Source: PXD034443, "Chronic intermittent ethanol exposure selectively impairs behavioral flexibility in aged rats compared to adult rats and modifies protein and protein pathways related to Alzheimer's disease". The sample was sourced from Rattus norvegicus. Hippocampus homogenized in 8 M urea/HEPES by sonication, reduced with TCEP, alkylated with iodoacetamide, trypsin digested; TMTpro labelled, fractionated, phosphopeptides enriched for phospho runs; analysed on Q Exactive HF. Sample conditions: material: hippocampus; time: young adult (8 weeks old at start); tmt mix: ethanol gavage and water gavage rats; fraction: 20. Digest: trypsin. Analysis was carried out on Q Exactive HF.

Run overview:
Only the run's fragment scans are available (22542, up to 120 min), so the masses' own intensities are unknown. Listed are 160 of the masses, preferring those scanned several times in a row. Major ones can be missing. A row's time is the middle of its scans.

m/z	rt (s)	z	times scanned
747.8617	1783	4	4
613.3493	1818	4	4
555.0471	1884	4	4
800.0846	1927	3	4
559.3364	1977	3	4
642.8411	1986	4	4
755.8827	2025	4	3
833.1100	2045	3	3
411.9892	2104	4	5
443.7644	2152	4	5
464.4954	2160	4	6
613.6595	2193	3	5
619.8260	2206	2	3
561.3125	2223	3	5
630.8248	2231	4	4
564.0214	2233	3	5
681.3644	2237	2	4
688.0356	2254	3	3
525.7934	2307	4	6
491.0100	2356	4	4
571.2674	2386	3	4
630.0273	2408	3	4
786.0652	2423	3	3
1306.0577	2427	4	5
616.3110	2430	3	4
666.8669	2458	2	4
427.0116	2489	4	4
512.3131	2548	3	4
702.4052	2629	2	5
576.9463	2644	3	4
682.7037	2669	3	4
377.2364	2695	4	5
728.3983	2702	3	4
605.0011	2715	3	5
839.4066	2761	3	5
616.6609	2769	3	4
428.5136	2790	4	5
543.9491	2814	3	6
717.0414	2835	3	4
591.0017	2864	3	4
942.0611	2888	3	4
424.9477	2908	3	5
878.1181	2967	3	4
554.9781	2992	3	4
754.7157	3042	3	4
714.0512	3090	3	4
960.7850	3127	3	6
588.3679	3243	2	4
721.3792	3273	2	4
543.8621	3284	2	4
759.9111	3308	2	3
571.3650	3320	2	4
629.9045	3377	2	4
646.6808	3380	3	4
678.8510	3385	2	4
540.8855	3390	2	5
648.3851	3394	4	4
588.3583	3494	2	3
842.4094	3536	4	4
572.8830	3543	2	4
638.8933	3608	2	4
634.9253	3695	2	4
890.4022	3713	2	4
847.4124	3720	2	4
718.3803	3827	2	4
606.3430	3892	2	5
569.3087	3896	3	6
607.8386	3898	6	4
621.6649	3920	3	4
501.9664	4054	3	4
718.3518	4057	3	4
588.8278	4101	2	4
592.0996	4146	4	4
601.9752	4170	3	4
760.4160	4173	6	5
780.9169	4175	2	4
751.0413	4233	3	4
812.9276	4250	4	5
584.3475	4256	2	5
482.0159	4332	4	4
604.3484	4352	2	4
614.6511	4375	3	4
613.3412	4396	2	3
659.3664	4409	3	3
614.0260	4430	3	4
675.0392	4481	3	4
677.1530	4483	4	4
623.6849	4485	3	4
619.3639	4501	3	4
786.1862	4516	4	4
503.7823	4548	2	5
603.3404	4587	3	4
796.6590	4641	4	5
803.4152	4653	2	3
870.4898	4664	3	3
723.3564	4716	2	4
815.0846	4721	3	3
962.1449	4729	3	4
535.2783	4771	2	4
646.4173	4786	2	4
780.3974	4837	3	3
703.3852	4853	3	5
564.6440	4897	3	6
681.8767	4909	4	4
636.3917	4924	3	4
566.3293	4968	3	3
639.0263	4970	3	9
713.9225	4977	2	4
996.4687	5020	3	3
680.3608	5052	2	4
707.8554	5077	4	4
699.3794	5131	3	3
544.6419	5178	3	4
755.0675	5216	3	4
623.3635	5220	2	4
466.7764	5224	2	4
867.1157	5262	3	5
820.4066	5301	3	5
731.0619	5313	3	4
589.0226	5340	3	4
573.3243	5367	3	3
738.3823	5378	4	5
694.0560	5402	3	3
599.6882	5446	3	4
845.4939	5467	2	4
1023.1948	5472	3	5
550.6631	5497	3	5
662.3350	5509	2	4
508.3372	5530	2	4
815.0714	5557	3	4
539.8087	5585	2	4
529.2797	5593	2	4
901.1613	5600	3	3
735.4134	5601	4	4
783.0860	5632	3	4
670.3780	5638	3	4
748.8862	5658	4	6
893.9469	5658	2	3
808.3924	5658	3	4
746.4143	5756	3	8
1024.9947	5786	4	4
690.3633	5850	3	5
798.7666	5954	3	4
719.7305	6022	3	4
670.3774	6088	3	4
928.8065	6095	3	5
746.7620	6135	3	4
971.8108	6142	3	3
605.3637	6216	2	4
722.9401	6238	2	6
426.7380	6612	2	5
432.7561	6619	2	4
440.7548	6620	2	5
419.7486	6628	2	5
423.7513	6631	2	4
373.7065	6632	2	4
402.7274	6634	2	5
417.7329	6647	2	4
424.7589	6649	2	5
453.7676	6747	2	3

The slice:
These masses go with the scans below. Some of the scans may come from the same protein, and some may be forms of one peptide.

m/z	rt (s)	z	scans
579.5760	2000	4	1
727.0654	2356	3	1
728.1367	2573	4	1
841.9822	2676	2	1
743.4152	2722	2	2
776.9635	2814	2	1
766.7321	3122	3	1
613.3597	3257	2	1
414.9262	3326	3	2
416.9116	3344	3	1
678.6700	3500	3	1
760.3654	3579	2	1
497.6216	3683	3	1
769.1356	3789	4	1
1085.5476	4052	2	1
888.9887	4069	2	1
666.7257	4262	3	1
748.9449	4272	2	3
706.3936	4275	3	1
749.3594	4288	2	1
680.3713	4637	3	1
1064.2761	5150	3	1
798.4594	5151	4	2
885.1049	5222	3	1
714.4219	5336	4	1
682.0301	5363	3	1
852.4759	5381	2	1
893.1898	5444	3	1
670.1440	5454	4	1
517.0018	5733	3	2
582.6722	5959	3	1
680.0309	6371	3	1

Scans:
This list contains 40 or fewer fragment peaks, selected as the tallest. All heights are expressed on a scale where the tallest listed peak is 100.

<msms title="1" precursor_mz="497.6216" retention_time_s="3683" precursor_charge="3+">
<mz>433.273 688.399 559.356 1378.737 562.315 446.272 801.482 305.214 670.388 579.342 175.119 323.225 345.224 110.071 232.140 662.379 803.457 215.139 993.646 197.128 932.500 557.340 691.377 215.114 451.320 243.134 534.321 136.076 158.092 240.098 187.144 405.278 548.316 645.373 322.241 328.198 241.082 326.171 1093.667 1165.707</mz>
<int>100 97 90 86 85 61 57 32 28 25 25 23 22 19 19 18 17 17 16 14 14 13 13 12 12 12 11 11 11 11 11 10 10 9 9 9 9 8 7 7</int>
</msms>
Ion assignments: 433.273 is b1, 688.399 is y6, 559.356 is y5, 562.315 is b2, 446.272 is y4, 801.482 is y7, 305.214 is whole tag, 670.388 is y6-H2O, 175.119 is y1, 345.224 is y3, 232.140 is y2, 662.379 is a3, 803.457 is b4, 215.139 is int. LT, 197.128 is int. LT-H2O, 932.500 is b5, 215.114 is y2-NH3, 243.134 is int. LE, 534.321 is a2, 158.092 is y1-NH3, 187.144 is int. LT-CO, 405.278 is a1, 328.198 is y3-NH3
Top candidate: (+304.21)-QEQLELTLGR
Conf.: 0.99
Other contenders: none found
From: Microtubule-actin cross-linking factor 1 (Macf1, D3ZHV2)

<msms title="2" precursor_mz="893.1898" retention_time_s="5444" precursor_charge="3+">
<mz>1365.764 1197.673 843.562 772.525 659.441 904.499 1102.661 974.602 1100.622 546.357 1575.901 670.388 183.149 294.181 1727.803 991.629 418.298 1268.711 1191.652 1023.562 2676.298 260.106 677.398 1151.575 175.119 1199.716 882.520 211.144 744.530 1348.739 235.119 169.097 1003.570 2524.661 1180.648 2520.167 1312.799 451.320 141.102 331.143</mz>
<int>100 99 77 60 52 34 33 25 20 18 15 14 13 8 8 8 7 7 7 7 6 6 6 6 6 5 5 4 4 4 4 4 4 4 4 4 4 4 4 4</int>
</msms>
Ion assignments: 1365.764 is y13, 1197.673 is y11, 843.562 is b5, 772.525 is b4, 659.441 is b3, 904.499 is y8, 1102.661 is b7, 974.602 is b6, 1100.622 is y10, 546.357 is b2, 1575.901 is y15, 670.388 is y6, 183.149 is int. PI-CO, 294.181 is int. PPV, 418.298 is b1, 1268.711 is y12, 260.106 is int. MQ, 175.119 is y1, 1199.716 is b8, 211.144 is int. PI, 744.530 is a4, 1348.739 is y13-NH3, 235.119 is int. PH, 169.097 is int. PA, 1003.570 is y9, 1180.648 is y11-NH3, 1312.799 is b9, 141.102 is int. PA-CO, 331.143 is int. AMQ
Top candidate: (+304.21)-IQLIAMQPIPAPPVPHPVLADR
Conf.: 0.99
Other contenders: none found
From: KIAA1549 homolog (Kiaa1549, D3Z9D0)

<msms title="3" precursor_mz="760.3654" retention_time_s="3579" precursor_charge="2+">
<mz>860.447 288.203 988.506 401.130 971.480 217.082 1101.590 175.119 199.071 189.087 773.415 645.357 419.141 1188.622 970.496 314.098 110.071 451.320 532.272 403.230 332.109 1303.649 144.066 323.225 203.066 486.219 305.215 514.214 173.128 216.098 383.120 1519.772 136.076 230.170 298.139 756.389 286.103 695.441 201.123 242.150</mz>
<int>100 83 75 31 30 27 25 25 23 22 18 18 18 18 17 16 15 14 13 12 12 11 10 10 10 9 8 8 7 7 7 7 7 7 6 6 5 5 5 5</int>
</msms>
Ion assignments: 860.447 is y7, 288.203 is y2, 988.506 is y8, 401.130 is b4-H2O, 971.480 is y8-NH3, 217.082 is b2, 1101.590 is y9, 175.119 is y1, 199.071 is b2-H2O, 189.087 is a2, 773.415 is y6, 645.357 is y5, 419.141 is b4, 1188.622 is y10, 970.496 is y8-H2O, 314.098 is b3-H2O, 532.272 is y4, 403.230 is y3, 332.109 is b3, 1303.649 is y11, 203.066 is int. DS, 486.219 is int. QIED, 514.214 is b5-H2O, 173.128 is int. SL-CO, 216.098 is int. QS, 756.389 is y6-NH3, 201.123 is int. SL, 242.150 is int. LQ
Top candidate: DTDSLQSQIEDIR
Conf.: 0.99
Other contenders: none found
From: Microtubule-actin cross-linking factor 1 (Macf1, D3ZHV2)

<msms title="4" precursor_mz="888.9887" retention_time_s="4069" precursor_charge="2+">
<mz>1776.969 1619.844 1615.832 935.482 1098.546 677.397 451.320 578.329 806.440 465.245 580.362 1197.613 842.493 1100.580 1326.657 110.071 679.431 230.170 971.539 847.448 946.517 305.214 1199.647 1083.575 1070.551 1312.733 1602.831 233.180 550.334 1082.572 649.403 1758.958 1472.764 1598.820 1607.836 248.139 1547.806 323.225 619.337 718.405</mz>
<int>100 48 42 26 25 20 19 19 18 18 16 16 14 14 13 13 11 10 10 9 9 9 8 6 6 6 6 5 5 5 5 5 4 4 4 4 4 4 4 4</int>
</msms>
Ion assignments: 1776.969 is precursor, 935.482 is b5, 1098.546 is b6, 677.397 is b3, 451.320 is y1, 578.329 is b2, 806.440 is b4, 465.245 is b1, 580.362 is y2, 1197.613 is b7, 842.493 is y4, 1100.580 is y6, 1326.657 is b8, 679.431 is y3, 971.539 is y5, 305.214 is whole tag, 1199.647 is y7, 1083.575 is y6-H2O iso1, 1070.551 is a6, 1312.733 is y8, 550.334 is a2, 1082.572 is y6-H2O, 649.403 is a3
Top candidate: (+304.21)-C(+57.02)LVEEYVEK(+304.21)
Conf.: 0.99
Other contenders: none found
From: Mapk-regulated corepressor-interacting protein 1 (Mcrip1, B0BN72)

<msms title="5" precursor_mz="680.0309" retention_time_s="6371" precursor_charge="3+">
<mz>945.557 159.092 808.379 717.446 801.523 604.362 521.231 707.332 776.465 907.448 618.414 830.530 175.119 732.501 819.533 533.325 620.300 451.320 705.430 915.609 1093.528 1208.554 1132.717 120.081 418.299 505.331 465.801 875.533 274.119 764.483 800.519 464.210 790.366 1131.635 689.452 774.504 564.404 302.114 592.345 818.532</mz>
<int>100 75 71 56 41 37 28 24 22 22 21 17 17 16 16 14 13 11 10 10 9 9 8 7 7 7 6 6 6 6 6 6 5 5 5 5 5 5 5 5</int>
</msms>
Ion assignments: 945.557 is b6, 159.092 is W immonium, 808.379 is y8, 717.446 is b4, 604.362 is b3, 521.231 is y5, 707.332 is y7, 907.448 is y9, 830.530 is b5, 175.119 is y1, 533.325 is b2, 620.300 is y6, 1093.528 is y10, 1208.554 is y11, 418.299 is b1, 505.331 is a2, 274.119 is int. DW-CO, 464.210 is y4, 790.366 is y8-H2O, 1131.635 is b7, 689.452 is a4, 302.114 is int. DW
Top candidate: (+304.21)-IDALLDWVTSVGSSDR
Conf.: 0.99
Other contenders: none found
From: Microtubule-actin cross-linking factor 1 (Macf1, D3ZHV2)

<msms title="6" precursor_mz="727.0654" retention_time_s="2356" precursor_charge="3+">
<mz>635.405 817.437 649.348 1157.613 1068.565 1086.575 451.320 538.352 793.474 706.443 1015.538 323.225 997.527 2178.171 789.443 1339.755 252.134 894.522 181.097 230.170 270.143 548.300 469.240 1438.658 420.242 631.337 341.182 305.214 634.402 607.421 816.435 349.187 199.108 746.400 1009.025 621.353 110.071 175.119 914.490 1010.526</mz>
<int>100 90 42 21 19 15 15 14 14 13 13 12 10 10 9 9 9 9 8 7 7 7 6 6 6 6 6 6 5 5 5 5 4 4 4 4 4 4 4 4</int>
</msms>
Ion assignments: 635.405 is y3, 817.437 is b5, 649.348 is b3, 1157.613 is b9, 1068.565 is b8-H2O, 1086.575 is b8, 451.320 is y1, 538.352 is y2, 793.474 is y5, 706.443 is y4, 1015.538 is b7, 997.527 is b7-H2O, 789.443 is a5, 252.134 is int. TPA-H2O, 894.522 is y6, 181.097 is int. TP-H2O, 270.143 is int. TPA, 548.300 is b2, 469.240 is int. PTAAQ, 420.242 is b1, 631.337 is b3-H2O, 341.182 is int. APTA, 305.214 is whole tag, 199.108 is int. TP, 746.400 is b4, 621.353 is a3, 914.490 is b6
Top candidate: (+304.21)-N(+0.98)QTPAPTAAQTSAPSK(+304.21)
Conf.: 0.99
Other contenders: none found
From: Disco-interacting protein 2 homolog B (Dip2b, A0ABK0M0J6)

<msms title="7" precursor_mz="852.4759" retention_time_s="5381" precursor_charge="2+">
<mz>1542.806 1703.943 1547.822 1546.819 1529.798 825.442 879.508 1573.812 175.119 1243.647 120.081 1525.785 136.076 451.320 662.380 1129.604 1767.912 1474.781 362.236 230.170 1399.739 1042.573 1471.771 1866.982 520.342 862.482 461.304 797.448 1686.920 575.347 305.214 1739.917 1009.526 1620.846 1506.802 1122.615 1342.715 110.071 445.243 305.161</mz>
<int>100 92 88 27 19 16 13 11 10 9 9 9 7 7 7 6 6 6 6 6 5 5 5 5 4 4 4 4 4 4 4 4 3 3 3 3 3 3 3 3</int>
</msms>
Ion assignments: 1703.943 is precursor, 825.442 is b5, 879.508 is y7, 175.119 is y1, 1243.647 is y10, 120.081 is F immonium, 136.076 is Y immonium, 662.380 is b4, 1129.604 is y9, 362.236 is b1, 1042.573 is y8, 862.482 is y7-NH3, 461.304 is b2, 797.448 is a5, 575.347 is b3, 305.214 is whole tag, 1009.526 is b7, 1122.615 is b8, 1342.715 is y11, 445.243 is int. PSLF, 305.161 is y2-NH3
Top candidate: (+304.21)-GVNSYPSLFIFR
Conf.: 0.99
Other contenders: none found
From: DnaJ homolog subfamily C member 10 (Dnajc10, Q498R3)
Apparently also in the isolation window: (+304.21)-SGPFGQIFRPDNFVFGQSGAGNNWAK(+304.21), 4+, precursor 852.44. Ions: 451.320 is y1, 1506.802 is b11, 1620.846 is b12, 1767.912 is b13, 1866.982 is b14

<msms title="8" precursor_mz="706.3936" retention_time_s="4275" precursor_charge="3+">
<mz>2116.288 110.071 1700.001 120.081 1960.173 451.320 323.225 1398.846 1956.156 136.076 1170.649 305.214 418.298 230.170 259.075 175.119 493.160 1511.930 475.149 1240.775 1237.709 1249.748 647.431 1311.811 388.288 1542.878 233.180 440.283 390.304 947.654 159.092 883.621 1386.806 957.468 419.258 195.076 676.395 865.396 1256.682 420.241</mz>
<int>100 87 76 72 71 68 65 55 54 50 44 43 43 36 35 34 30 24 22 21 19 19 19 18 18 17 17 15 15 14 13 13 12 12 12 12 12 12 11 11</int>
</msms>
Ion assignments: 451.320 is y1, 1398.846 is y7, 305.214 is whole tag, 259.075 is b2-H2O, 493.160 is b4, 1511.930 is y8, 475.149 is b4-H2O, 1240.775 is y5, 1311.811 is y6, 883.621 is y2
Top candidate: (+42.01)-SM(+15.99)TDLLSAEDIK(+304.21)K(+304.21)
Conf.: 0.99
Other contenders: none found
From: Parvalbumin alpha (Pvalb, P02625)

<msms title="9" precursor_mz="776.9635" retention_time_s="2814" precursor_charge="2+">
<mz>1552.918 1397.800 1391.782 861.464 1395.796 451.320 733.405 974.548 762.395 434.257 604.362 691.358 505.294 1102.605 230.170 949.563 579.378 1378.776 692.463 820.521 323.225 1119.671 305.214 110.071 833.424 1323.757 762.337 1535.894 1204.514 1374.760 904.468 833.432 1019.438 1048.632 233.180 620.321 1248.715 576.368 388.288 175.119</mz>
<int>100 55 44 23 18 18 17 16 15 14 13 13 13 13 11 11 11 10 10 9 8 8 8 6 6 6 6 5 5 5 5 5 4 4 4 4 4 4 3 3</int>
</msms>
Ion assignments: 1552.918 is precursor, 861.464 is b5, 451.320 is y1, 733.405 is b4, 974.548 is b6, 434.257 is b1, 604.362 is b3, 505.294 is b2, 1102.605 is b7, 949.563 is y5, 579.378 is y2, 692.463 is y3, 820.521 is y4, 1119.671 is y7, 305.214 is whole tag, 1048.632 is y6, 576.368 is a3
Top candidate: (+304.21)-EAVEQLQK(+304.21)
Conf.: 0.99
Other contenders: none found
From: Apolipoprotein A-IV (Apoa4, P02651)

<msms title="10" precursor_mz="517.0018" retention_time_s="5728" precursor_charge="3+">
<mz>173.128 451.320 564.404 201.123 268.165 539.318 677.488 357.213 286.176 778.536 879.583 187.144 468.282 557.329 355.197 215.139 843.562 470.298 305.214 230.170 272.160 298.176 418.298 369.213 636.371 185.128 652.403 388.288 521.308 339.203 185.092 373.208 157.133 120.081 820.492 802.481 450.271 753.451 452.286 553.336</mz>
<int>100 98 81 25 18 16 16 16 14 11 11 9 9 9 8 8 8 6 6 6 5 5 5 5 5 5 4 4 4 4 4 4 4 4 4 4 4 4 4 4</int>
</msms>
Ion assignments: 173.128 is a2, 451.320 is y1, 564.404 is y2, 201.123 is b2, 268.165 is int. IAT-H2O, 539.318 is b6-H2O, 677.488 is y3, 357.213 is int. ATLA, 286.176 is int. IAT, 778.536 is y4, 879.583 is y5, 187.144 is int. TL-CO, 468.282 is b5-H2O, 557.329 is b6, 355.197 is b4-H2O, 215.139 is int. TL, 305.214 is whole tag, 272.160 is b3, 185.128 is int. IA, 652.403 is b7-H2O, 373.208 is b4, 157.133 is int. IA-CO, 753.451 is b8-H2O
Top candidate: SIATLAITTLLK(+304.21)
Conf.: 0.99
Other contenders: none found
From: Coatomer subunit gamma-1 (Copg1, Q4AEF8) (or a close relative)

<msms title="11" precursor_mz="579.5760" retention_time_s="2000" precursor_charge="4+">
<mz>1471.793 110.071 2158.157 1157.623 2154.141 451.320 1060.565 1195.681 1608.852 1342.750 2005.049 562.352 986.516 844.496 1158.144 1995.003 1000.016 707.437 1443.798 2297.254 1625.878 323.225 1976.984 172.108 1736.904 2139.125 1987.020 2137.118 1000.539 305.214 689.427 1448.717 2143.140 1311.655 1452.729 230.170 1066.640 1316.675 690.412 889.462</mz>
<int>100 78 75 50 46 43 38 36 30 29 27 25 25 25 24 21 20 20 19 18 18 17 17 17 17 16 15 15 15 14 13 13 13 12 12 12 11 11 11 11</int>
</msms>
Ion assignments: 1471.793 is b7, 110.071 is H immonium, 451.320 is y1, 1195.681 is b5, 1608.852 is b8, 1342.750 is b6, 562.352 is y2-NH3, 844.496 is y4, 1158.144 is precursor++, 707.437 is y3, 1443.798 is a7, 1736.904 is b9, 305.214 is whole tag, 689.427 is y3-H2O, 1066.640 is b4, 690.412 is y3-NH3
Top candidate: (+304.21)-AEK(+304.21)EEFEHQQK(+304.21)
Conf.: 0.99
Other contenders: none found
From: Heat shock cognate 71 kDa protein (Hspa8, P63018)

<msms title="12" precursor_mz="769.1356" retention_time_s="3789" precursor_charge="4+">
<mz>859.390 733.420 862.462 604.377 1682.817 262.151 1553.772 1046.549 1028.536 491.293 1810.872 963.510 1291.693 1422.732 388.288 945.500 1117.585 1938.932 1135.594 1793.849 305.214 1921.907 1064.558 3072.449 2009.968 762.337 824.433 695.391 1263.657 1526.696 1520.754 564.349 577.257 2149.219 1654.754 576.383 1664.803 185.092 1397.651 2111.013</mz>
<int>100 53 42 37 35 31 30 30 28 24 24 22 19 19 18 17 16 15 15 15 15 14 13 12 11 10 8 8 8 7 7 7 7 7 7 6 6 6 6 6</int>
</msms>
Ion assignments: 859.390 is y8, 733.420 is b3, 862.462 is b4, 604.377 is b2, 1682.817 is y12, 262.151 is y2, 1553.772 is y11, 1046.549 is b6-H2O, 491.293 is b1, 1810.872 is y13, 963.510 is b5, 1291.693 is y9, 1422.732 is y10, 945.500 is b5-H2O, 1117.585 is b7-H2O, 1938.932 is y14, 1135.594 is b7, 1793.849 is y13-NH3, 305.214 is whole tag, 1921.907 is y14-NH3, 1064.558 is b6, 2009.968 is y15, 762.337 is y7, 824.433 is int. EMMK(+304.21), 695.391 is int. MMK(+304.21), 1263.657 is b8, 1520.754 is b10, 564.349 is int. MK(+304.21), 577.257 is y5, 576.383 is a2, 1664.803 is y12-H2O, 2111.013 is y16
Top candidate: (+304.21)-WIEETTAQQEMMK(+304.21)PGQAEDSR
Conf.: 0.99
Other contenders: none found
From: Microtubule-actin cross-linking factor 1 (Macf1, D3ZHV2)

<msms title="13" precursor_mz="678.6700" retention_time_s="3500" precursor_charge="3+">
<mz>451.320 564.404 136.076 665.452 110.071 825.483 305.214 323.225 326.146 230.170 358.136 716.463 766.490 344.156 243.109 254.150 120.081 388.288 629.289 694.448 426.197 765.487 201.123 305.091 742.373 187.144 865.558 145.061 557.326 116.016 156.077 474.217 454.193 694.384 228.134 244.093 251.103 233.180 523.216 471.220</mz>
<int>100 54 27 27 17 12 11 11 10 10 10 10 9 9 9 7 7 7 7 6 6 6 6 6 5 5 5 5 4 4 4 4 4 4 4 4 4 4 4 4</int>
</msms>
Ion assignments: 451.320 is y1, 564.404 is y2, 136.076 is Y immonium, 665.452 is y3, 825.483 is y4, 305.214 is whole tag, 358.136 is int. NGAD, 243.109 is int. NGA, 254.150 is b3-H2O, 629.289 is b7, 426.197 is b5-NH3, 201.123 is int. SL, 305.091 is int. SGC(+57.02), 742.373 is b8, 145.061 is int. SG, 228.134 is int. LN, 244.093 is int. GAD, 251.103 is int. YS
Top candidate: ASLNGADIYSGC(+57.02)C(+57.02)TLK(+304.21)
Conf.: 0.90
Other contenders: none found
From: Heterogeneous nuclear ribonucleoprotein L (Hnrnpl, F1LQ48)

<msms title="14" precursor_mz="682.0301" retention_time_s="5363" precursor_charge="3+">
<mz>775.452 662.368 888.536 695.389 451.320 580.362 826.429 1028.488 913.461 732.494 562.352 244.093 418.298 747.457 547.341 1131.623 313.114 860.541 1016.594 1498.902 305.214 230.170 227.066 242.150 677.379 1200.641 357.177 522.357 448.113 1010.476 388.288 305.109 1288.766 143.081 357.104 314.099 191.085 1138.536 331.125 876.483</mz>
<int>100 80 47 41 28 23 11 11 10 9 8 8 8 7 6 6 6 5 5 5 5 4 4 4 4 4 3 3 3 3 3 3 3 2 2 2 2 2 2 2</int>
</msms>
Ion assignments: 775.452 is b4, 662.368 is b3, 888.536 is b5, 695.389 is y3, 451.320 is y1, 580.362 is y2, 826.429 is y4, 1028.488 is y6, 913.461 is y5, 562.352 is y2-H2O, 244.093 is int. QD, 418.298 is b1, 747.457 is a4, 547.341 is b2, 1131.623 is b7, 313.114 is int. QDS-H2O, 860.541 is a5, 1016.594 is b6, 305.214 is whole tag, 242.150 is int. LQ, 677.379 is y3-H2O, 1200.641 is b8-H2O, 357.177 is int. LQD, 1010.476 is y6-H2O, 1138.536 is y7-H2O, 331.125 is int. QDS
Top candidate: (+304.21)-LEDLLQDSMDEK(+304.21)
Conf.: 0.99
Other contenders: none found
From: Microtubule-actin cross-linking factor 1 (Macf1, D3ZHV2)

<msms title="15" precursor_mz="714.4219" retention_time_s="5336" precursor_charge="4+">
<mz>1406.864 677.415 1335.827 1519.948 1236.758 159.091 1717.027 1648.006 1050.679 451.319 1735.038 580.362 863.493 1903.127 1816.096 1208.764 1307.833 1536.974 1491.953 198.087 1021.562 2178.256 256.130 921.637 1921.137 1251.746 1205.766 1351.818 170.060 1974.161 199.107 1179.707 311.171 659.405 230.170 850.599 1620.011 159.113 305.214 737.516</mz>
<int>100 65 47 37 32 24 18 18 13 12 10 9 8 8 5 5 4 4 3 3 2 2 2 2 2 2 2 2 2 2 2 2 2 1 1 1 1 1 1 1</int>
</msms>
Ion assignments: 1406.864 is b7, 677.415 is y3, 1335.827 is b6, 1519.948 is b8, 1236.758 is b5, 159.091 is W immonium, 1717.027 is b10-H2O, 1648.006 is b9, 1050.679 is b4, 451.319 is y1, 1735.038 is b10, 580.362 is y2, 863.493 is y4, 1903.127 is b12-H2O, 1816.096 is b11-H2O, 1208.764 is a5, 1307.833 is a6, 1491.953 is a8, 1021.562 is y6, 2178.256 is b14, 921.637 is b3, 1921.137 is b12, 1974.161 is b13-H2O, 659.405 is y3-H2O, 850.599 is b2, 1620.011 is a9, 305.214 is whole tag, 737.516 is b1
Top candidate: (+304.21)-K(+304.21)LAEWVAIQSVSAWPEK(+304.21)
Conf.: 0.99
Other contenders: none found
From: Cytosolic non-specific dipeptidase (Cndp2, Q6Q0N1)

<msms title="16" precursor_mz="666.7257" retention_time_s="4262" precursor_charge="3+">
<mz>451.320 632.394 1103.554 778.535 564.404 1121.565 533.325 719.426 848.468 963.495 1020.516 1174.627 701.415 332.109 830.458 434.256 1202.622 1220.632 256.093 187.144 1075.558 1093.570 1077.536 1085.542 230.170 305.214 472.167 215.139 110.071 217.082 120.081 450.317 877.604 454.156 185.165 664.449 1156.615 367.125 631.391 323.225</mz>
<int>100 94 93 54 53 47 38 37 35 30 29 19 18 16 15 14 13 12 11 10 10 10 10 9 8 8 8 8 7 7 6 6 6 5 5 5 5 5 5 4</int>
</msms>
Ion assignments: 451.320 is y1, 632.394 is b3, 1103.554 is b8-H2O, 778.535 is y4, 564.404 is y2, 1121.565 is b8, 533.325 is b2, 719.426 is b4, 848.468 is b5, 963.495 is b6, 1020.516 is b7, 701.415 is b4-H2O, 332.109 is int. SED, 830.458 is b5-H2O, 434.256 is b1, 1202.622 is b9-H2O, 1220.632 is b9, 187.144 is int. IT-CO, 1093.570 is a8, 305.214 is whole tag, 215.139 is int. IT, 217.082 is int. SE, 877.604 is y5
Top candidate: (+304.21)-EVVSEDGTVITIK(+304.21)
Conf.: 0.99
Other contenders: none found
From: Kelch domain containing 4 (Klhdc4, D3ZU48)

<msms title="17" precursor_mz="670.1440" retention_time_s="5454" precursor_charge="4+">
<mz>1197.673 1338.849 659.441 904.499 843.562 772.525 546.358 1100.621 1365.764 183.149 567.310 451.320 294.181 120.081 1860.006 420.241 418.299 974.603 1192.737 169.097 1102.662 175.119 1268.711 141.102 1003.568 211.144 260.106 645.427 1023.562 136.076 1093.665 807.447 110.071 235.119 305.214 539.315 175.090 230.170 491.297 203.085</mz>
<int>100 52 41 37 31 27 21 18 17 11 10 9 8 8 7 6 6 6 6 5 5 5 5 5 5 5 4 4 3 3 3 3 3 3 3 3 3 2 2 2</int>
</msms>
The same neutral mass as scan 2, in a different charge state and at about the same time. Shared peaks include scan 2's b7, y1, y8, y9, y10, y11, y12 and y13.
Ion assignments: 1197.673 is y11, 659.441 is b3, 904.499 is y8, 843.562 is b5, 772.525 is b4, 546.358 is b2, 1100.621 is y10, 1365.764 is y13, 183.149 is int. PI-CO, 294.181 is int. PPV, 418.299 is b1, 974.603 is b6, 169.097 is int. PA, 1102.662 is b7, 175.119 is y1, 1268.711 is y12, 141.102 is int. PA-CO, 1003.568 is y9, 211.144 is int. PI, 260.106 is int. MQ, 807.447 is y7, 110.071 is H immonium, 235.119 is int. PH, 305.214 is whole tag, 175.090 is int. AM-CO, 203.085 is int. AM
Top candidate: (+304.21)-IQLIAMQPIPAPPVPHPVLADR
Conf.: 0.99
Other contenders: none found
From: KIAA1549 homolog (Kiaa1549, D3Z9D0)

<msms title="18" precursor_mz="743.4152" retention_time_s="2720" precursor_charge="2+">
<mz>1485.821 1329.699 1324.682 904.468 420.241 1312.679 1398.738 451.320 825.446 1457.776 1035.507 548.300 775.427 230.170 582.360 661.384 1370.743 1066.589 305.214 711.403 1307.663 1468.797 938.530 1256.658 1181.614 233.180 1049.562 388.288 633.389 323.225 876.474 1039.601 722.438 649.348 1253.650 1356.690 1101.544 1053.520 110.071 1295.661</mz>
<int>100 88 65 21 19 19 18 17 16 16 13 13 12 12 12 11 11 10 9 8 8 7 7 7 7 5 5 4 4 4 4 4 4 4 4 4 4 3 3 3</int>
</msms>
Ion assignments: 1485.821 is precursor, 904.468 is b5, 420.241 is b1, 451.320 is y1, 825.446 is y4, 1035.507 is b6, 548.300 is b2, 775.427 is b4, 582.360 is y2, 661.384 is b3, 1066.589 is y6, 305.214 is whole tag, 711.403 is y3, 938.530 is y5, 1049.562 is y6-NH3, 633.389 is a3, 876.474 is a5
Top candidate: (+304.21)-DQLNEMK(+304.21)
Conf.: 0.99
Other contenders: none found
From: Microtubule-actin cross-linking factor 1 (Macf1, D3ZHV2)

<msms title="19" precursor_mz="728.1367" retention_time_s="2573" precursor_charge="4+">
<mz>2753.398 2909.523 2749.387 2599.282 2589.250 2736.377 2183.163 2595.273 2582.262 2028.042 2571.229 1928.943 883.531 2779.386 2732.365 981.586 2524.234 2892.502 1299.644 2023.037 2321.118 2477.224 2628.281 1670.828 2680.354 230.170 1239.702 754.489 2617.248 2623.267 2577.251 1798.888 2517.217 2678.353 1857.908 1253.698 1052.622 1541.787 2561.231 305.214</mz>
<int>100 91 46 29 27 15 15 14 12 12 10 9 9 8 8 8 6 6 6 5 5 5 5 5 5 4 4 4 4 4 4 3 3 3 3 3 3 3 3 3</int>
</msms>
Ion assignments: 2909.523 is precursor, 1928.943 is y13, 883.531 is y4, 981.586 is b3, 1670.828 is b9, 1239.702 is y7, 754.489 is y3, 1798.888 is b10, 1857.908 is y12, 1253.698 is b6, 1052.622 is b4, 1541.787 is b8, 305.214 is whole tag
Top candidate: (+304.21)-EK(+304.21)DASNC(+57.02)QEQLDEFRK(+304.21)
Conf.: 0.90
Other contenders: none found
From: Microtubule-actin cross-linking factor 1 (Macf1, D3ZHV2)

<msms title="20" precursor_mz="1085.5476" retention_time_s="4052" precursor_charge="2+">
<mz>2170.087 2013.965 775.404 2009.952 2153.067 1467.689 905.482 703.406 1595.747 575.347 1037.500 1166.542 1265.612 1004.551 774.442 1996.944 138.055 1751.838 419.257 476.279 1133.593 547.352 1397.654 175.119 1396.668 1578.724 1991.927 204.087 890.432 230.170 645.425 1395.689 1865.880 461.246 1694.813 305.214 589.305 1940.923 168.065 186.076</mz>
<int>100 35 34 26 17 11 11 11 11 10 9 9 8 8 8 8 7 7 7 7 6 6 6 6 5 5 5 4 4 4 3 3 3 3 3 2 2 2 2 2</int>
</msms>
Ion assignments: 2170.087 is precursor, 775.404 is y7, 1467.689 is y13, 905.482 is b6, 703.406 is b4, 1595.747 is y14, 575.347 is b3, 1037.500 is y9, 1166.542 is y10, 1265.612 is y11, 1004.551 is b7, 774.442 is b5, 1751.838 is y16, 419.257 is b1, 476.279 is b2, 1133.593 is b8, 547.352 is a3, 175.119 is y1, 1578.724 is y14-NH3, 890.432 is y8, 1395.689 is b10, 461.246 is y4, 1694.813 is y15, 305.214 is whole tag, 589.305 is y5
Top candidate: (+304.21)-NGVQAMVEFDSVQSAQR
Conf.: 0.99
Other contenders: none found
From: Heterogeneous nuclear ribonucleoprotein L (Hnrnpl, F1LQ48)

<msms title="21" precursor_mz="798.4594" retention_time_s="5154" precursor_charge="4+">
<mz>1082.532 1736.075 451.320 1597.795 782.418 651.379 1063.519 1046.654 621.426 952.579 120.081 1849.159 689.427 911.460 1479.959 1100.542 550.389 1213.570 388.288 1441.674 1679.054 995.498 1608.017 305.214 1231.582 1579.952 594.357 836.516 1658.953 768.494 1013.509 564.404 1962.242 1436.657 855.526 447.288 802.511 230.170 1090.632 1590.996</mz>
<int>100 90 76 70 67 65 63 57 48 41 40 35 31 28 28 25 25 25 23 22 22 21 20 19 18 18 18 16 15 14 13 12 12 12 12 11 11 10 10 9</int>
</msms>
Ion assignments: 451.320 is y1, 782.418 is b5, 651.379 is b4, 1046.654 is y7, 621.426 is y3, 120.081 is F immonium, 689.427 is int. GAQK(+304.21), 911.460 is b6, 550.389 is y2, 305.214 is whole tag, 594.357 is b3, 836.516 is y5, 447.288 is b2
Top candidate: (+304.21)-AAFGMETSMLLGAQK(+304.21)PLSQAVK(+304.21)
Conf.: 0.90
Other contenders: none found
From: Cytochrome P450, family 46, subfamily a, polypeptide 1 (Cyp46a1, A0ABK0LFA2)

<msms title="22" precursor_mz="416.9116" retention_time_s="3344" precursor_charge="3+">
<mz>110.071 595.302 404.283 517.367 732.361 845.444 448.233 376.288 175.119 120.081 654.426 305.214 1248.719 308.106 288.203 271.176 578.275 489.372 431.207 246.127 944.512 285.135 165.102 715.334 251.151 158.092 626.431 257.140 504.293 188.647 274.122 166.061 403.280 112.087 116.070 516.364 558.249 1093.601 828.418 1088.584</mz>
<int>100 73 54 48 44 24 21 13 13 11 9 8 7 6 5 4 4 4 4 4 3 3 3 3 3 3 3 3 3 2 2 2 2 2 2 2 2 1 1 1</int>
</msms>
Ion assignments: 110.071 is H immonium, 595.302 is y4, 404.283 is b1, 517.367 is b2, 732.361 is y5, 845.444 is y6, 448.233 is y3, 376.288 is a1, 175.119 is y1, 120.081 is F immonium, 654.426 is b3, 305.214 is whole tag, 1248.719 is precursor, 308.106 is int. FC(+57.02), 288.203 is y2, 271.176 is y2-NH3, 578.275 is y4-NH3, 489.372 is a2, 431.207 is y3-NH3, 246.127 is int. C(+57.02)L-CO, 285.135 is int. HF, 715.334 is y5-NH3, 251.151 is int. LH, 158.092 is y1-NH3, 626.431 is a3, 257.140 is int. HF-CO, 274.122 is int. C(+57.02)L, 112.087 is R-NH3 immonium, 558.249 is int. LHFC(+57.02), 828.418 is y6-NH3
Top candidate: (+304.21)-VLHFC(+57.02)LR
Conf.: 0.99
Other contenders: none found
From: Myotubularin-related protein 12 (Mtmr12, Q5FVM6)

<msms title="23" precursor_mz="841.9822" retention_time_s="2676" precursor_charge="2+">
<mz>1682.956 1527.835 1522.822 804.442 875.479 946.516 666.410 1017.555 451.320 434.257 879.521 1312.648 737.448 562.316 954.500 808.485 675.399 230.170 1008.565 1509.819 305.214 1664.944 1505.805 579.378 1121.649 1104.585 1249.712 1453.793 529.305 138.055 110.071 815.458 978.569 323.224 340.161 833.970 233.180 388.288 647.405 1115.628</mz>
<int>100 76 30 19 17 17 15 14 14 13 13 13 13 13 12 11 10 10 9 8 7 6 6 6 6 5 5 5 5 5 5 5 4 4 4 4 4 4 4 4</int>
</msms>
Ion assignments: 1682.956 is precursor, 804.442 is b4, 875.479 is b5, 946.516 is b6, 666.410 is y3, 1017.555 is b7, 451.320 is y1, 434.257 is b1, 879.521 is y6, 737.448 is y4, 562.316 is b2, 808.485 is y5, 675.399 is b3, 1008.565 is y7, 305.214 is whole tag, 579.378 is y2, 1121.649 is y8, 1104.585 is b8, 1249.712 is y9, 647.405 is a3
Top candidate: (+304.21)-EQLEAAASQK(+304.21)
Conf.: 0.99
Other contenders: none found
From: Potassium voltage-gated channel subfamily KQT member 3 (Kcnq3, O88944)

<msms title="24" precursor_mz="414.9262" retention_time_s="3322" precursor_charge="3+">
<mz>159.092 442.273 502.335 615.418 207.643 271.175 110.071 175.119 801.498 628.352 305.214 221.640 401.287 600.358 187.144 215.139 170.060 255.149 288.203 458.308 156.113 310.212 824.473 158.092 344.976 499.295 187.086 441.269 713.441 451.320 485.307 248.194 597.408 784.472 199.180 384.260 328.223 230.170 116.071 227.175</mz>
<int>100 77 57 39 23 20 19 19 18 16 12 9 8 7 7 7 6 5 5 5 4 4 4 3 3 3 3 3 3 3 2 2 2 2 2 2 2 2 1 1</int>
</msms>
Ion assignments: 159.092 is W immonium, 442.273 is b1, 502.335 is y4, 615.418 is y5, 271.175 is y2-NH3, 110.071 is H immonium, 175.119 is y1, 801.498 is y6, 628.352 is b2, 305.214 is whole tag, 221.640 is b1++, 401.287 is y3, 600.358 is a2, 187.144 is int. IT-CO, 215.139 is int. IT, 288.203 is y2, 310.212 is int. ITI-H2O, 824.473 is b4-H2O, 158.092 is y1-NH3, 713.441 is a3, 485.307 is y4-NH3, 597.408 is y5-H2O, 784.472 is y6-NH3, 199.180 is int. II-CO, 384.260 is y3-NH3, 328.223 is int. ITI, 227.175 is int. II
Top candidate: (+304.21)-HWITIIR
Conf.: 0.99
Other contenders: none found
From: Microtubule-actin cross-linking factor 1 (Macf1, D3ZHV2)

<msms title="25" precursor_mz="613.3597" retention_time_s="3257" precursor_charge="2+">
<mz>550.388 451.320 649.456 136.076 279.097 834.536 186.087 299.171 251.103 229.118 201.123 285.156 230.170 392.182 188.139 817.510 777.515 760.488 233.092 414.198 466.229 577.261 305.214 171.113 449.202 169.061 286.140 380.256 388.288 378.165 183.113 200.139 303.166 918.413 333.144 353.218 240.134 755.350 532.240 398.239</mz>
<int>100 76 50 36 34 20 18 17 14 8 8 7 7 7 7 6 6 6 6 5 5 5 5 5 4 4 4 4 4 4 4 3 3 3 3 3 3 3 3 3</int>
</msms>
Ion assignments: 550.388 is y2, 451.320 is y1, 649.456 is y3, 136.076 is Y immonium, 279.097 is b2, 834.536 is y5, 186.087 is int. GQ, 299.171 is int. LGQ, 251.103 is a2, 229.118 is int. DL, 201.123 is int. DL-CO, 285.156 is int. GQV, 392.182 is b3, 817.510 is y5-NH3, 777.515 is y4, 760.488 is y4-NH3, 414.198 is int. DLGQ, 577.261 is b5, 305.214 is whole tag, 171.113 is int. LG, 449.202 is b4, 286.140 is int. DLG, 398.239 is int. LGQV
Top candidate: YDLGQVVK(+304.21)
Conf.: 0.99
Other contenders: none found
From: CaM kinase-like vesicle-associated protein (Camkv, Q63092)

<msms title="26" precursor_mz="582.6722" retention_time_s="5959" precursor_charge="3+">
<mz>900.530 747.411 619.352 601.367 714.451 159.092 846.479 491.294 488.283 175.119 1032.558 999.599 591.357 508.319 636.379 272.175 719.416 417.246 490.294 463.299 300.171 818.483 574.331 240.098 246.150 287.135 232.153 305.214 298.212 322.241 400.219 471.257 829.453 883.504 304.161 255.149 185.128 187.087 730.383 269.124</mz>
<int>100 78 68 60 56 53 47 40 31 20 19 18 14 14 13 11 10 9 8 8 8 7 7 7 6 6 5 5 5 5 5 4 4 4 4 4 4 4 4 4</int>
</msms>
Ion assignments: 900.530 is y7, 747.411 is b3, 619.352 is b2, 601.367 is y5, 714.451 is y6, 159.092 is W immonium, 846.479 is b4, 491.294 is b1, 488.283 is y4, 175.119 is y1, 1032.558 is b5, 999.599 is y8, 591.357 is a2, 272.175 is int. WL-CO, 719.416 is a3, 417.246 is y3, 463.299 is a1, 300.171 is int. WL, 818.483 is a4, 287.135 is y2-NH3, 305.214 is whole tag, 298.212 is int. LLA, 400.219 is y3-NH3, 471.257 is y4-NH3, 829.453 is b4-NH3, 883.504 is y7-NH3, 304.161 is y2, 185.128 is int. LA, 730.383 is b3-NH3
Top candidate: (+304.21)-WQQVWLLALER
Conf.: 0.99
Other contenders: none found
From: Microtubule-actin cross-linking factor 1 (Macf1, D3ZHV2)

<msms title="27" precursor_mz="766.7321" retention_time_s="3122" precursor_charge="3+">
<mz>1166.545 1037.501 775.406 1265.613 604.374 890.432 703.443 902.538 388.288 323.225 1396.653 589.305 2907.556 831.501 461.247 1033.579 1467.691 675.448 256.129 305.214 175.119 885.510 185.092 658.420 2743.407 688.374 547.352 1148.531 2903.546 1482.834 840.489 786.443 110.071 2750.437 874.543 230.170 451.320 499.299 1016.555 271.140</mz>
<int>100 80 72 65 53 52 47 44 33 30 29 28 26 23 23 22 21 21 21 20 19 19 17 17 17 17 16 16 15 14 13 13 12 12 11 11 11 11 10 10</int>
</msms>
Relative to scan 20, the neutral mass is about 128.09 Da heavier. Shared peaks include that scan's y4, y5, y7, y8, y9, y10, y11 and y13. Moved by the same mass: that scan's b1 to 547.352 (b2 here), b2 to 604.374 (b3 here), b3 to 703.443 (b4 here), b4 to 831.501 (b5 here), b5 to 902.538 (b6 here).
Ion assignments: 1166.545 is y10, 1037.501 is y9, 775.406 is y7, 1265.613 is y11, 604.374 is b3, 890.432 is y8, 703.443 is b4, 902.538 is b6, 1396.653 is y12, 589.305 is y5, 831.501 is b5, 461.247 is y4, 1033.579 is b7, 1467.691 is y13, 675.448 is a4, 305.214 is whole tag, 175.119 is y1, 885.510 is b6-NH3, 688.374 is y6, 547.352 is b2, 1148.531 is y10-H2O, 874.543 is a6, 1016.555 is b7-NH3, 271.140 is int. NGV
Top candidate: K(+304.21)NGVQAMVEFDSVQSAQR
Conf.: 0.98
Other contenders: none found
From: Heterogeneous nuclear ribonucleoprotein L (Hnrnpl, F1LQ48)

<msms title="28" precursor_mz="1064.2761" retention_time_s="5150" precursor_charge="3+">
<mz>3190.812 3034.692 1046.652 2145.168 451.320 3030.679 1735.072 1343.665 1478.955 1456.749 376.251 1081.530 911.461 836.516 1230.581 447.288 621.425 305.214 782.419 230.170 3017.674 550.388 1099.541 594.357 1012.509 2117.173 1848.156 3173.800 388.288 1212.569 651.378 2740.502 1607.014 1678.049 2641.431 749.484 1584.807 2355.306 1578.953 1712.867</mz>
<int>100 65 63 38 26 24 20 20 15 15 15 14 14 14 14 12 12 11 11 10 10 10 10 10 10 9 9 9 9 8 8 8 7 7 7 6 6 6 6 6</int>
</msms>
The same neutral mass as scan 21, in a different charge state and at about the same time. Recurring here: scan 21's b4, b5, b6, y1, y2, y3, y5 and y7.
Ion assignments: 3190.812 is precursor, 1046.652 is y7, 2145.168 is b15, 451.320 is y1, 1735.072 is y11, 1343.665 is b10, 1478.955 is y8, 1456.749 is b11, 376.251 is b1, 1081.530 is b8-H2O, 911.461 is b6, 836.516 is y5, 1230.581 is b9, 447.288 is b2, 621.425 is y3, 305.214 is whole tag, 782.419 is b5, 550.388 is y2, 1099.541 is b8, 594.357 is b3, 1012.509 is b7, 2117.173 is a15, 1848.156 is y12, 1212.569 is b9-H2O, 651.378 is b4, 2740.502 is b21, 1607.014 is y9, 1678.049 is y10, 2641.431 is b20, 749.484 is y4, 1584.807 is b13, 2355.306 is b17, 1712.867 is b14
Top candidate: (+304.21)-AAFGMETSMLLGAQK(+304.21)PLSQAVK(+304.21)
Conf.: 0.99
Other contenders: none found
From: Cytochrome P450, family 46, subfamily a, polypeptide 1 (Cyp46a1, A0ABK0LFA2)

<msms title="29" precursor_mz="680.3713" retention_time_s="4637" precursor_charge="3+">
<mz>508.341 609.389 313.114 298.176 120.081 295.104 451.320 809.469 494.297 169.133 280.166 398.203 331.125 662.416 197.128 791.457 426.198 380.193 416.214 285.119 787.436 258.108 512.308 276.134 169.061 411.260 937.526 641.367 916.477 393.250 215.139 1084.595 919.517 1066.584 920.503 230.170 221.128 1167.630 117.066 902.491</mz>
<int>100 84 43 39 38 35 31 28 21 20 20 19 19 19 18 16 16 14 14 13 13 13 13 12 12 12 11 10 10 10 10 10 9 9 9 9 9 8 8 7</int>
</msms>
Ion assignments: 508.341 is y2, 609.389 is y3, 313.114 is b4-H2O, 298.176 is int. SIP, 120.081 is F immonium, 451.320 is y1, 809.469 is y5, 169.133 is int. PV-CO, 280.166 is int. SIP-H2O, 331.125 is b4, 662.416 is y4-H2O, 197.128 is int. PV, 791.457 is y5-H2O, 426.198 is b5-H2O, 258.108 is int. QE, 512.308 is int. PVTLT, 276.134 is int. FQ, 169.061 is b2-H2O, 411.260 is int. IPVT, 937.526 is y6, 215.139 is int. TL, 1084.595 is y7, 919.517 is y6-H2O, 1066.584 is y7-H2O, 920.503 is y6-NH3, 1167.630 is y8-H2O
Top candidate: EGGSIPVTLTFQEATGK(+304.21)
Conf.: 0.90
Other contenders: none found
From: Cytosolic non-specific dipeptidase (Cndp2, Q6Q0N1)

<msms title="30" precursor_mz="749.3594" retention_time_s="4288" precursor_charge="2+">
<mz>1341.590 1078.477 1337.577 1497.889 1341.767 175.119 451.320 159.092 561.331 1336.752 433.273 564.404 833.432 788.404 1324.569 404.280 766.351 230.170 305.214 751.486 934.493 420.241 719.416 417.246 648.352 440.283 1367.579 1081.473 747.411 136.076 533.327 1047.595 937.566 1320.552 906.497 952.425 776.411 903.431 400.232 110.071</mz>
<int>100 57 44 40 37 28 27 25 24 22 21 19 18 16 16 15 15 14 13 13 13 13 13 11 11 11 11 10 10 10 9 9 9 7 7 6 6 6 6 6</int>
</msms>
Ion assignments: 1078.477 is y7, 175.119 is y1, 159.092 is W immonium, 766.351 is b3, 305.214 is whole tag, 420.241 is b1, 417.246 is y3, 1081.473 is b5, 952.425 is b4
Top candidate: (+304.21)-DWC(+57.02)WELER
Conf.: 0.98
Other contenders: none found
From: Myotubularin-related protein 12 (Mtmr12, Q5FVM6)

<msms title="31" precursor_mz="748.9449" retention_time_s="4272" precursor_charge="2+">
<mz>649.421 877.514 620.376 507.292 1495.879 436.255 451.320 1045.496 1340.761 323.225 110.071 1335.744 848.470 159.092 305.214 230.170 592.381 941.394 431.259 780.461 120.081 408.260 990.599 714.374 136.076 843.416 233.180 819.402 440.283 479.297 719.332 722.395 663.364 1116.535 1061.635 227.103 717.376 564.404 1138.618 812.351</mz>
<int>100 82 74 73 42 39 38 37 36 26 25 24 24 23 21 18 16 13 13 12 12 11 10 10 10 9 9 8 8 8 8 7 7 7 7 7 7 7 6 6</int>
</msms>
Ion assignments: 649.421 is y3, 877.514 is y5, 620.376 is b3, 507.292 is b2, 436.255 is b1, 451.320 is y1, 848.470 is b5, 305.214 is whole tag, 592.381 is a3, 780.461 is y4, 408.260 is a1, 990.599 is y6, 479.297 is a2, 1061.635 is y7
Top candidate: (+304.21)-MALPMPTK(+304.21)
Conf.: 0.99
Other contenders: none found
From: Disco-interacting protein 2 homolog B (Dip2b, A0ABK0M0J6)

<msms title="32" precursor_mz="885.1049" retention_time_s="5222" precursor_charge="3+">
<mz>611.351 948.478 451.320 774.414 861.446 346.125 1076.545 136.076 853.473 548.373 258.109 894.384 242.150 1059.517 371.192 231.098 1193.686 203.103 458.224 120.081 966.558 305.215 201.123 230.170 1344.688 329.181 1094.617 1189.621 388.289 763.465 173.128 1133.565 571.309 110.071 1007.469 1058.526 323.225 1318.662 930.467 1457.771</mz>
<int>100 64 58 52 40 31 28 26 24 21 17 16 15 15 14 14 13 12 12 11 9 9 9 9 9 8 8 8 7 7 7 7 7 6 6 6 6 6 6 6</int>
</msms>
Ion assignments: 611.351 is y2, 948.478 is y5, 451.320 is y1, 774.414 is y3, 861.446 is y4, 346.125 is b3, 1076.545 is y6, 136.076 is Y immonium, 258.109 is int. QE, 894.384 is b8, 242.150 is int. LQ, 1059.517 is y6-NH3, 371.192 is int. LQE, 231.098 is b2, 203.103 is a2, 458.224 is int. SLQE, 120.081 is F immonium, 305.215 is whole tag, 201.123 is int. LS, 329.181 is int. SLQ, 1189.621 is y7, 173.128 is int. LS-CO, 1007.469 is b9, 1058.526 is y6-H2O, 1318.662 is y8, 930.467 is y5-H2O
Top candidate: TEDLSSNFLSLQEIQSSYC(+57.02)K(+304.21)
Conf.: 0.99
Other contenders: none found
From: Myotubularin-related protein 12 (Mtmr12, Q5FVM6)

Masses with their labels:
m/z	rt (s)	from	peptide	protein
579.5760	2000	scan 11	(+304.21)-AEK(+304.21)EEFEHQQK(+304.21)	Hspa8
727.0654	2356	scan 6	(+304.21)-N(+0.98)QTPAPTAAQTSAPSK(+304.21)	Dip2b
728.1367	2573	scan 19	(+304.21)-EK(+304.21)DASNC(+57.02)QEQLDEFRK(+304.21)	Macf1
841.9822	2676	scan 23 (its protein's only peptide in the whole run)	(+304.21)-EQLEAAASQK(+304.21)	Kcnq3 (rests on one peptide)
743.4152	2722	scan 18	(+304.21)-DQLNEMK(+304.21)	Macf1
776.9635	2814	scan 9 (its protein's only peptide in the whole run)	(+304.21)-EAVEQLQK(+304.21)	Apoa4 (rests on one peptide)
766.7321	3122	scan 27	K(+304.21)NGVQAMVEFDSVQSAQR	Hnrnpl
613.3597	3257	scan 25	YDLGQVVK(+304.21)	Camkv
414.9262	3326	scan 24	(+304.21)-HWITIIR	Macf1
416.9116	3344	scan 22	(+304.21)-VLHFC(+57.02)LR	Mtmr12
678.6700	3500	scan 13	ASLNGADIYSGC(+57.02)C(+57.02)TLK(+304.21)	Hnrnpl
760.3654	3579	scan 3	DTDSLQSQIEDIR	Macf1
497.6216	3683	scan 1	(+304.21)-QEQLELTLGR	Macf1
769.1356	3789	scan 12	(+304.21)-WIEETTAQQEMMK(+304.21)PGQAEDSR	Macf1
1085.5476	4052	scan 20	(+304.21)-NGVQAMVEFDSVQSAQR	Hnrnpl
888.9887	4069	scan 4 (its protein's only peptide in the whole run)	(+304.21)-C(+57.02)LVEEYVEK(+304.21)	Mcrip1 (rests on one peptide)
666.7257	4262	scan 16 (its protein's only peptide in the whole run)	(+304.21)-EVVSEDGTVITIK(+304.21)	Klhdc4 (rests on one peptide)
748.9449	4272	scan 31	(+304.21)-MALPMPTK(+304.21)	Dip2b
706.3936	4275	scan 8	(+42.01)-SM(+15.99)TDLLSAEDIK(+304.21)K(+304.21)	Pvalb
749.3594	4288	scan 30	(+304.21)-DWC(+57.02)WELER	Mtmr12
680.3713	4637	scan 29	EGGSIPVTLTFQEATGK(+304.21)	Cndp2
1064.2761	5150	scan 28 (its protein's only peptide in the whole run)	(+304.21)-AAFGMETSMLLGAQK(+304.21)PLSQAVK(+304.21)	Cyp46a1 (rests on one peptide)
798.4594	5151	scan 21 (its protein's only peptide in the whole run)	(+304.21)-AAFGMETSMLLGAQK(+304.21)PLSQAVK(+304.21)	Cyp46a1 (rests on one peptide)
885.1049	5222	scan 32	TEDLSSNFLSLQEIQSSYC(+57.02)K(+304.21)	Mtmr12
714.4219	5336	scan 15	(+304.21)-K(+304.21)LAEWVAIQSVSAWPEK(+304.21)	Cndp2
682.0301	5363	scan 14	(+304.21)-LEDLLQDSMDEK(+304.21)	Macf1
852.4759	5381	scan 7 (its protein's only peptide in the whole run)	(+304.21)-GVNSYPSLFIFR	Dnajc10 (rests on one peptide)
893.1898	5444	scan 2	(+304.21)-IQLIAMQPIPAPPVPHPVLADR	KIAA1549 homolog (D3Z9D0)
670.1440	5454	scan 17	(+304.21)-IQLIAMQPIPAPPVPHPVLADR	KIAA1549 homolog (D3Z9D0)
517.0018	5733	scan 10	SIATLAITTLLK(+304.21)	Copg1 (or a close relative)
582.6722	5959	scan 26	(+304.21)-WQQVWLLALER	Macf1
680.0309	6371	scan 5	(+304.21)-IDALLDWVTSVGSSDR	Macf1

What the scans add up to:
- Scans 1, 3, 5, 12, 14, 18, 19, 24 and 26: 9 peptides of Microtubule-actin cross-linking factor 1 (Macf1, D3ZHV2). These scans cover residues 824-835, 1290-1310, 1685-1700, 2252-2267, 3089-3101, 3158-3167, 4193-4199, 4892-4898 and 5038-5048 of its 5430 residues.
- Scans 6 and 31: 2 peptides of Disco-interacting protein 2 homolog B (Dip2b, A0ABK0M0J6). These scans cover residues 68-83 and 118-125 of its 1618 residues.
- Scans 13, 20 and 27: 3 peptides of Heterogeneous nuclear ribonucleoprotein L (Hnrnpl, F1LQ48). These scans cover residues 226-243 and 246-261 of its 623 residues.
- Scans 15 and 29: 2 peptides of Cytosolic non-specific dipeptidase (Cndp2, Q6Q0N1). These scans cover residues 21-37 and 414-430 of its 475 residues.
- Scans 22, 30 and 32: 3 peptides of Myotubularin-related protein 12 (Mtmr12, Q5FVM6). These scans cover residues 150-156, 211-218 and 315-334 of its 748 residues.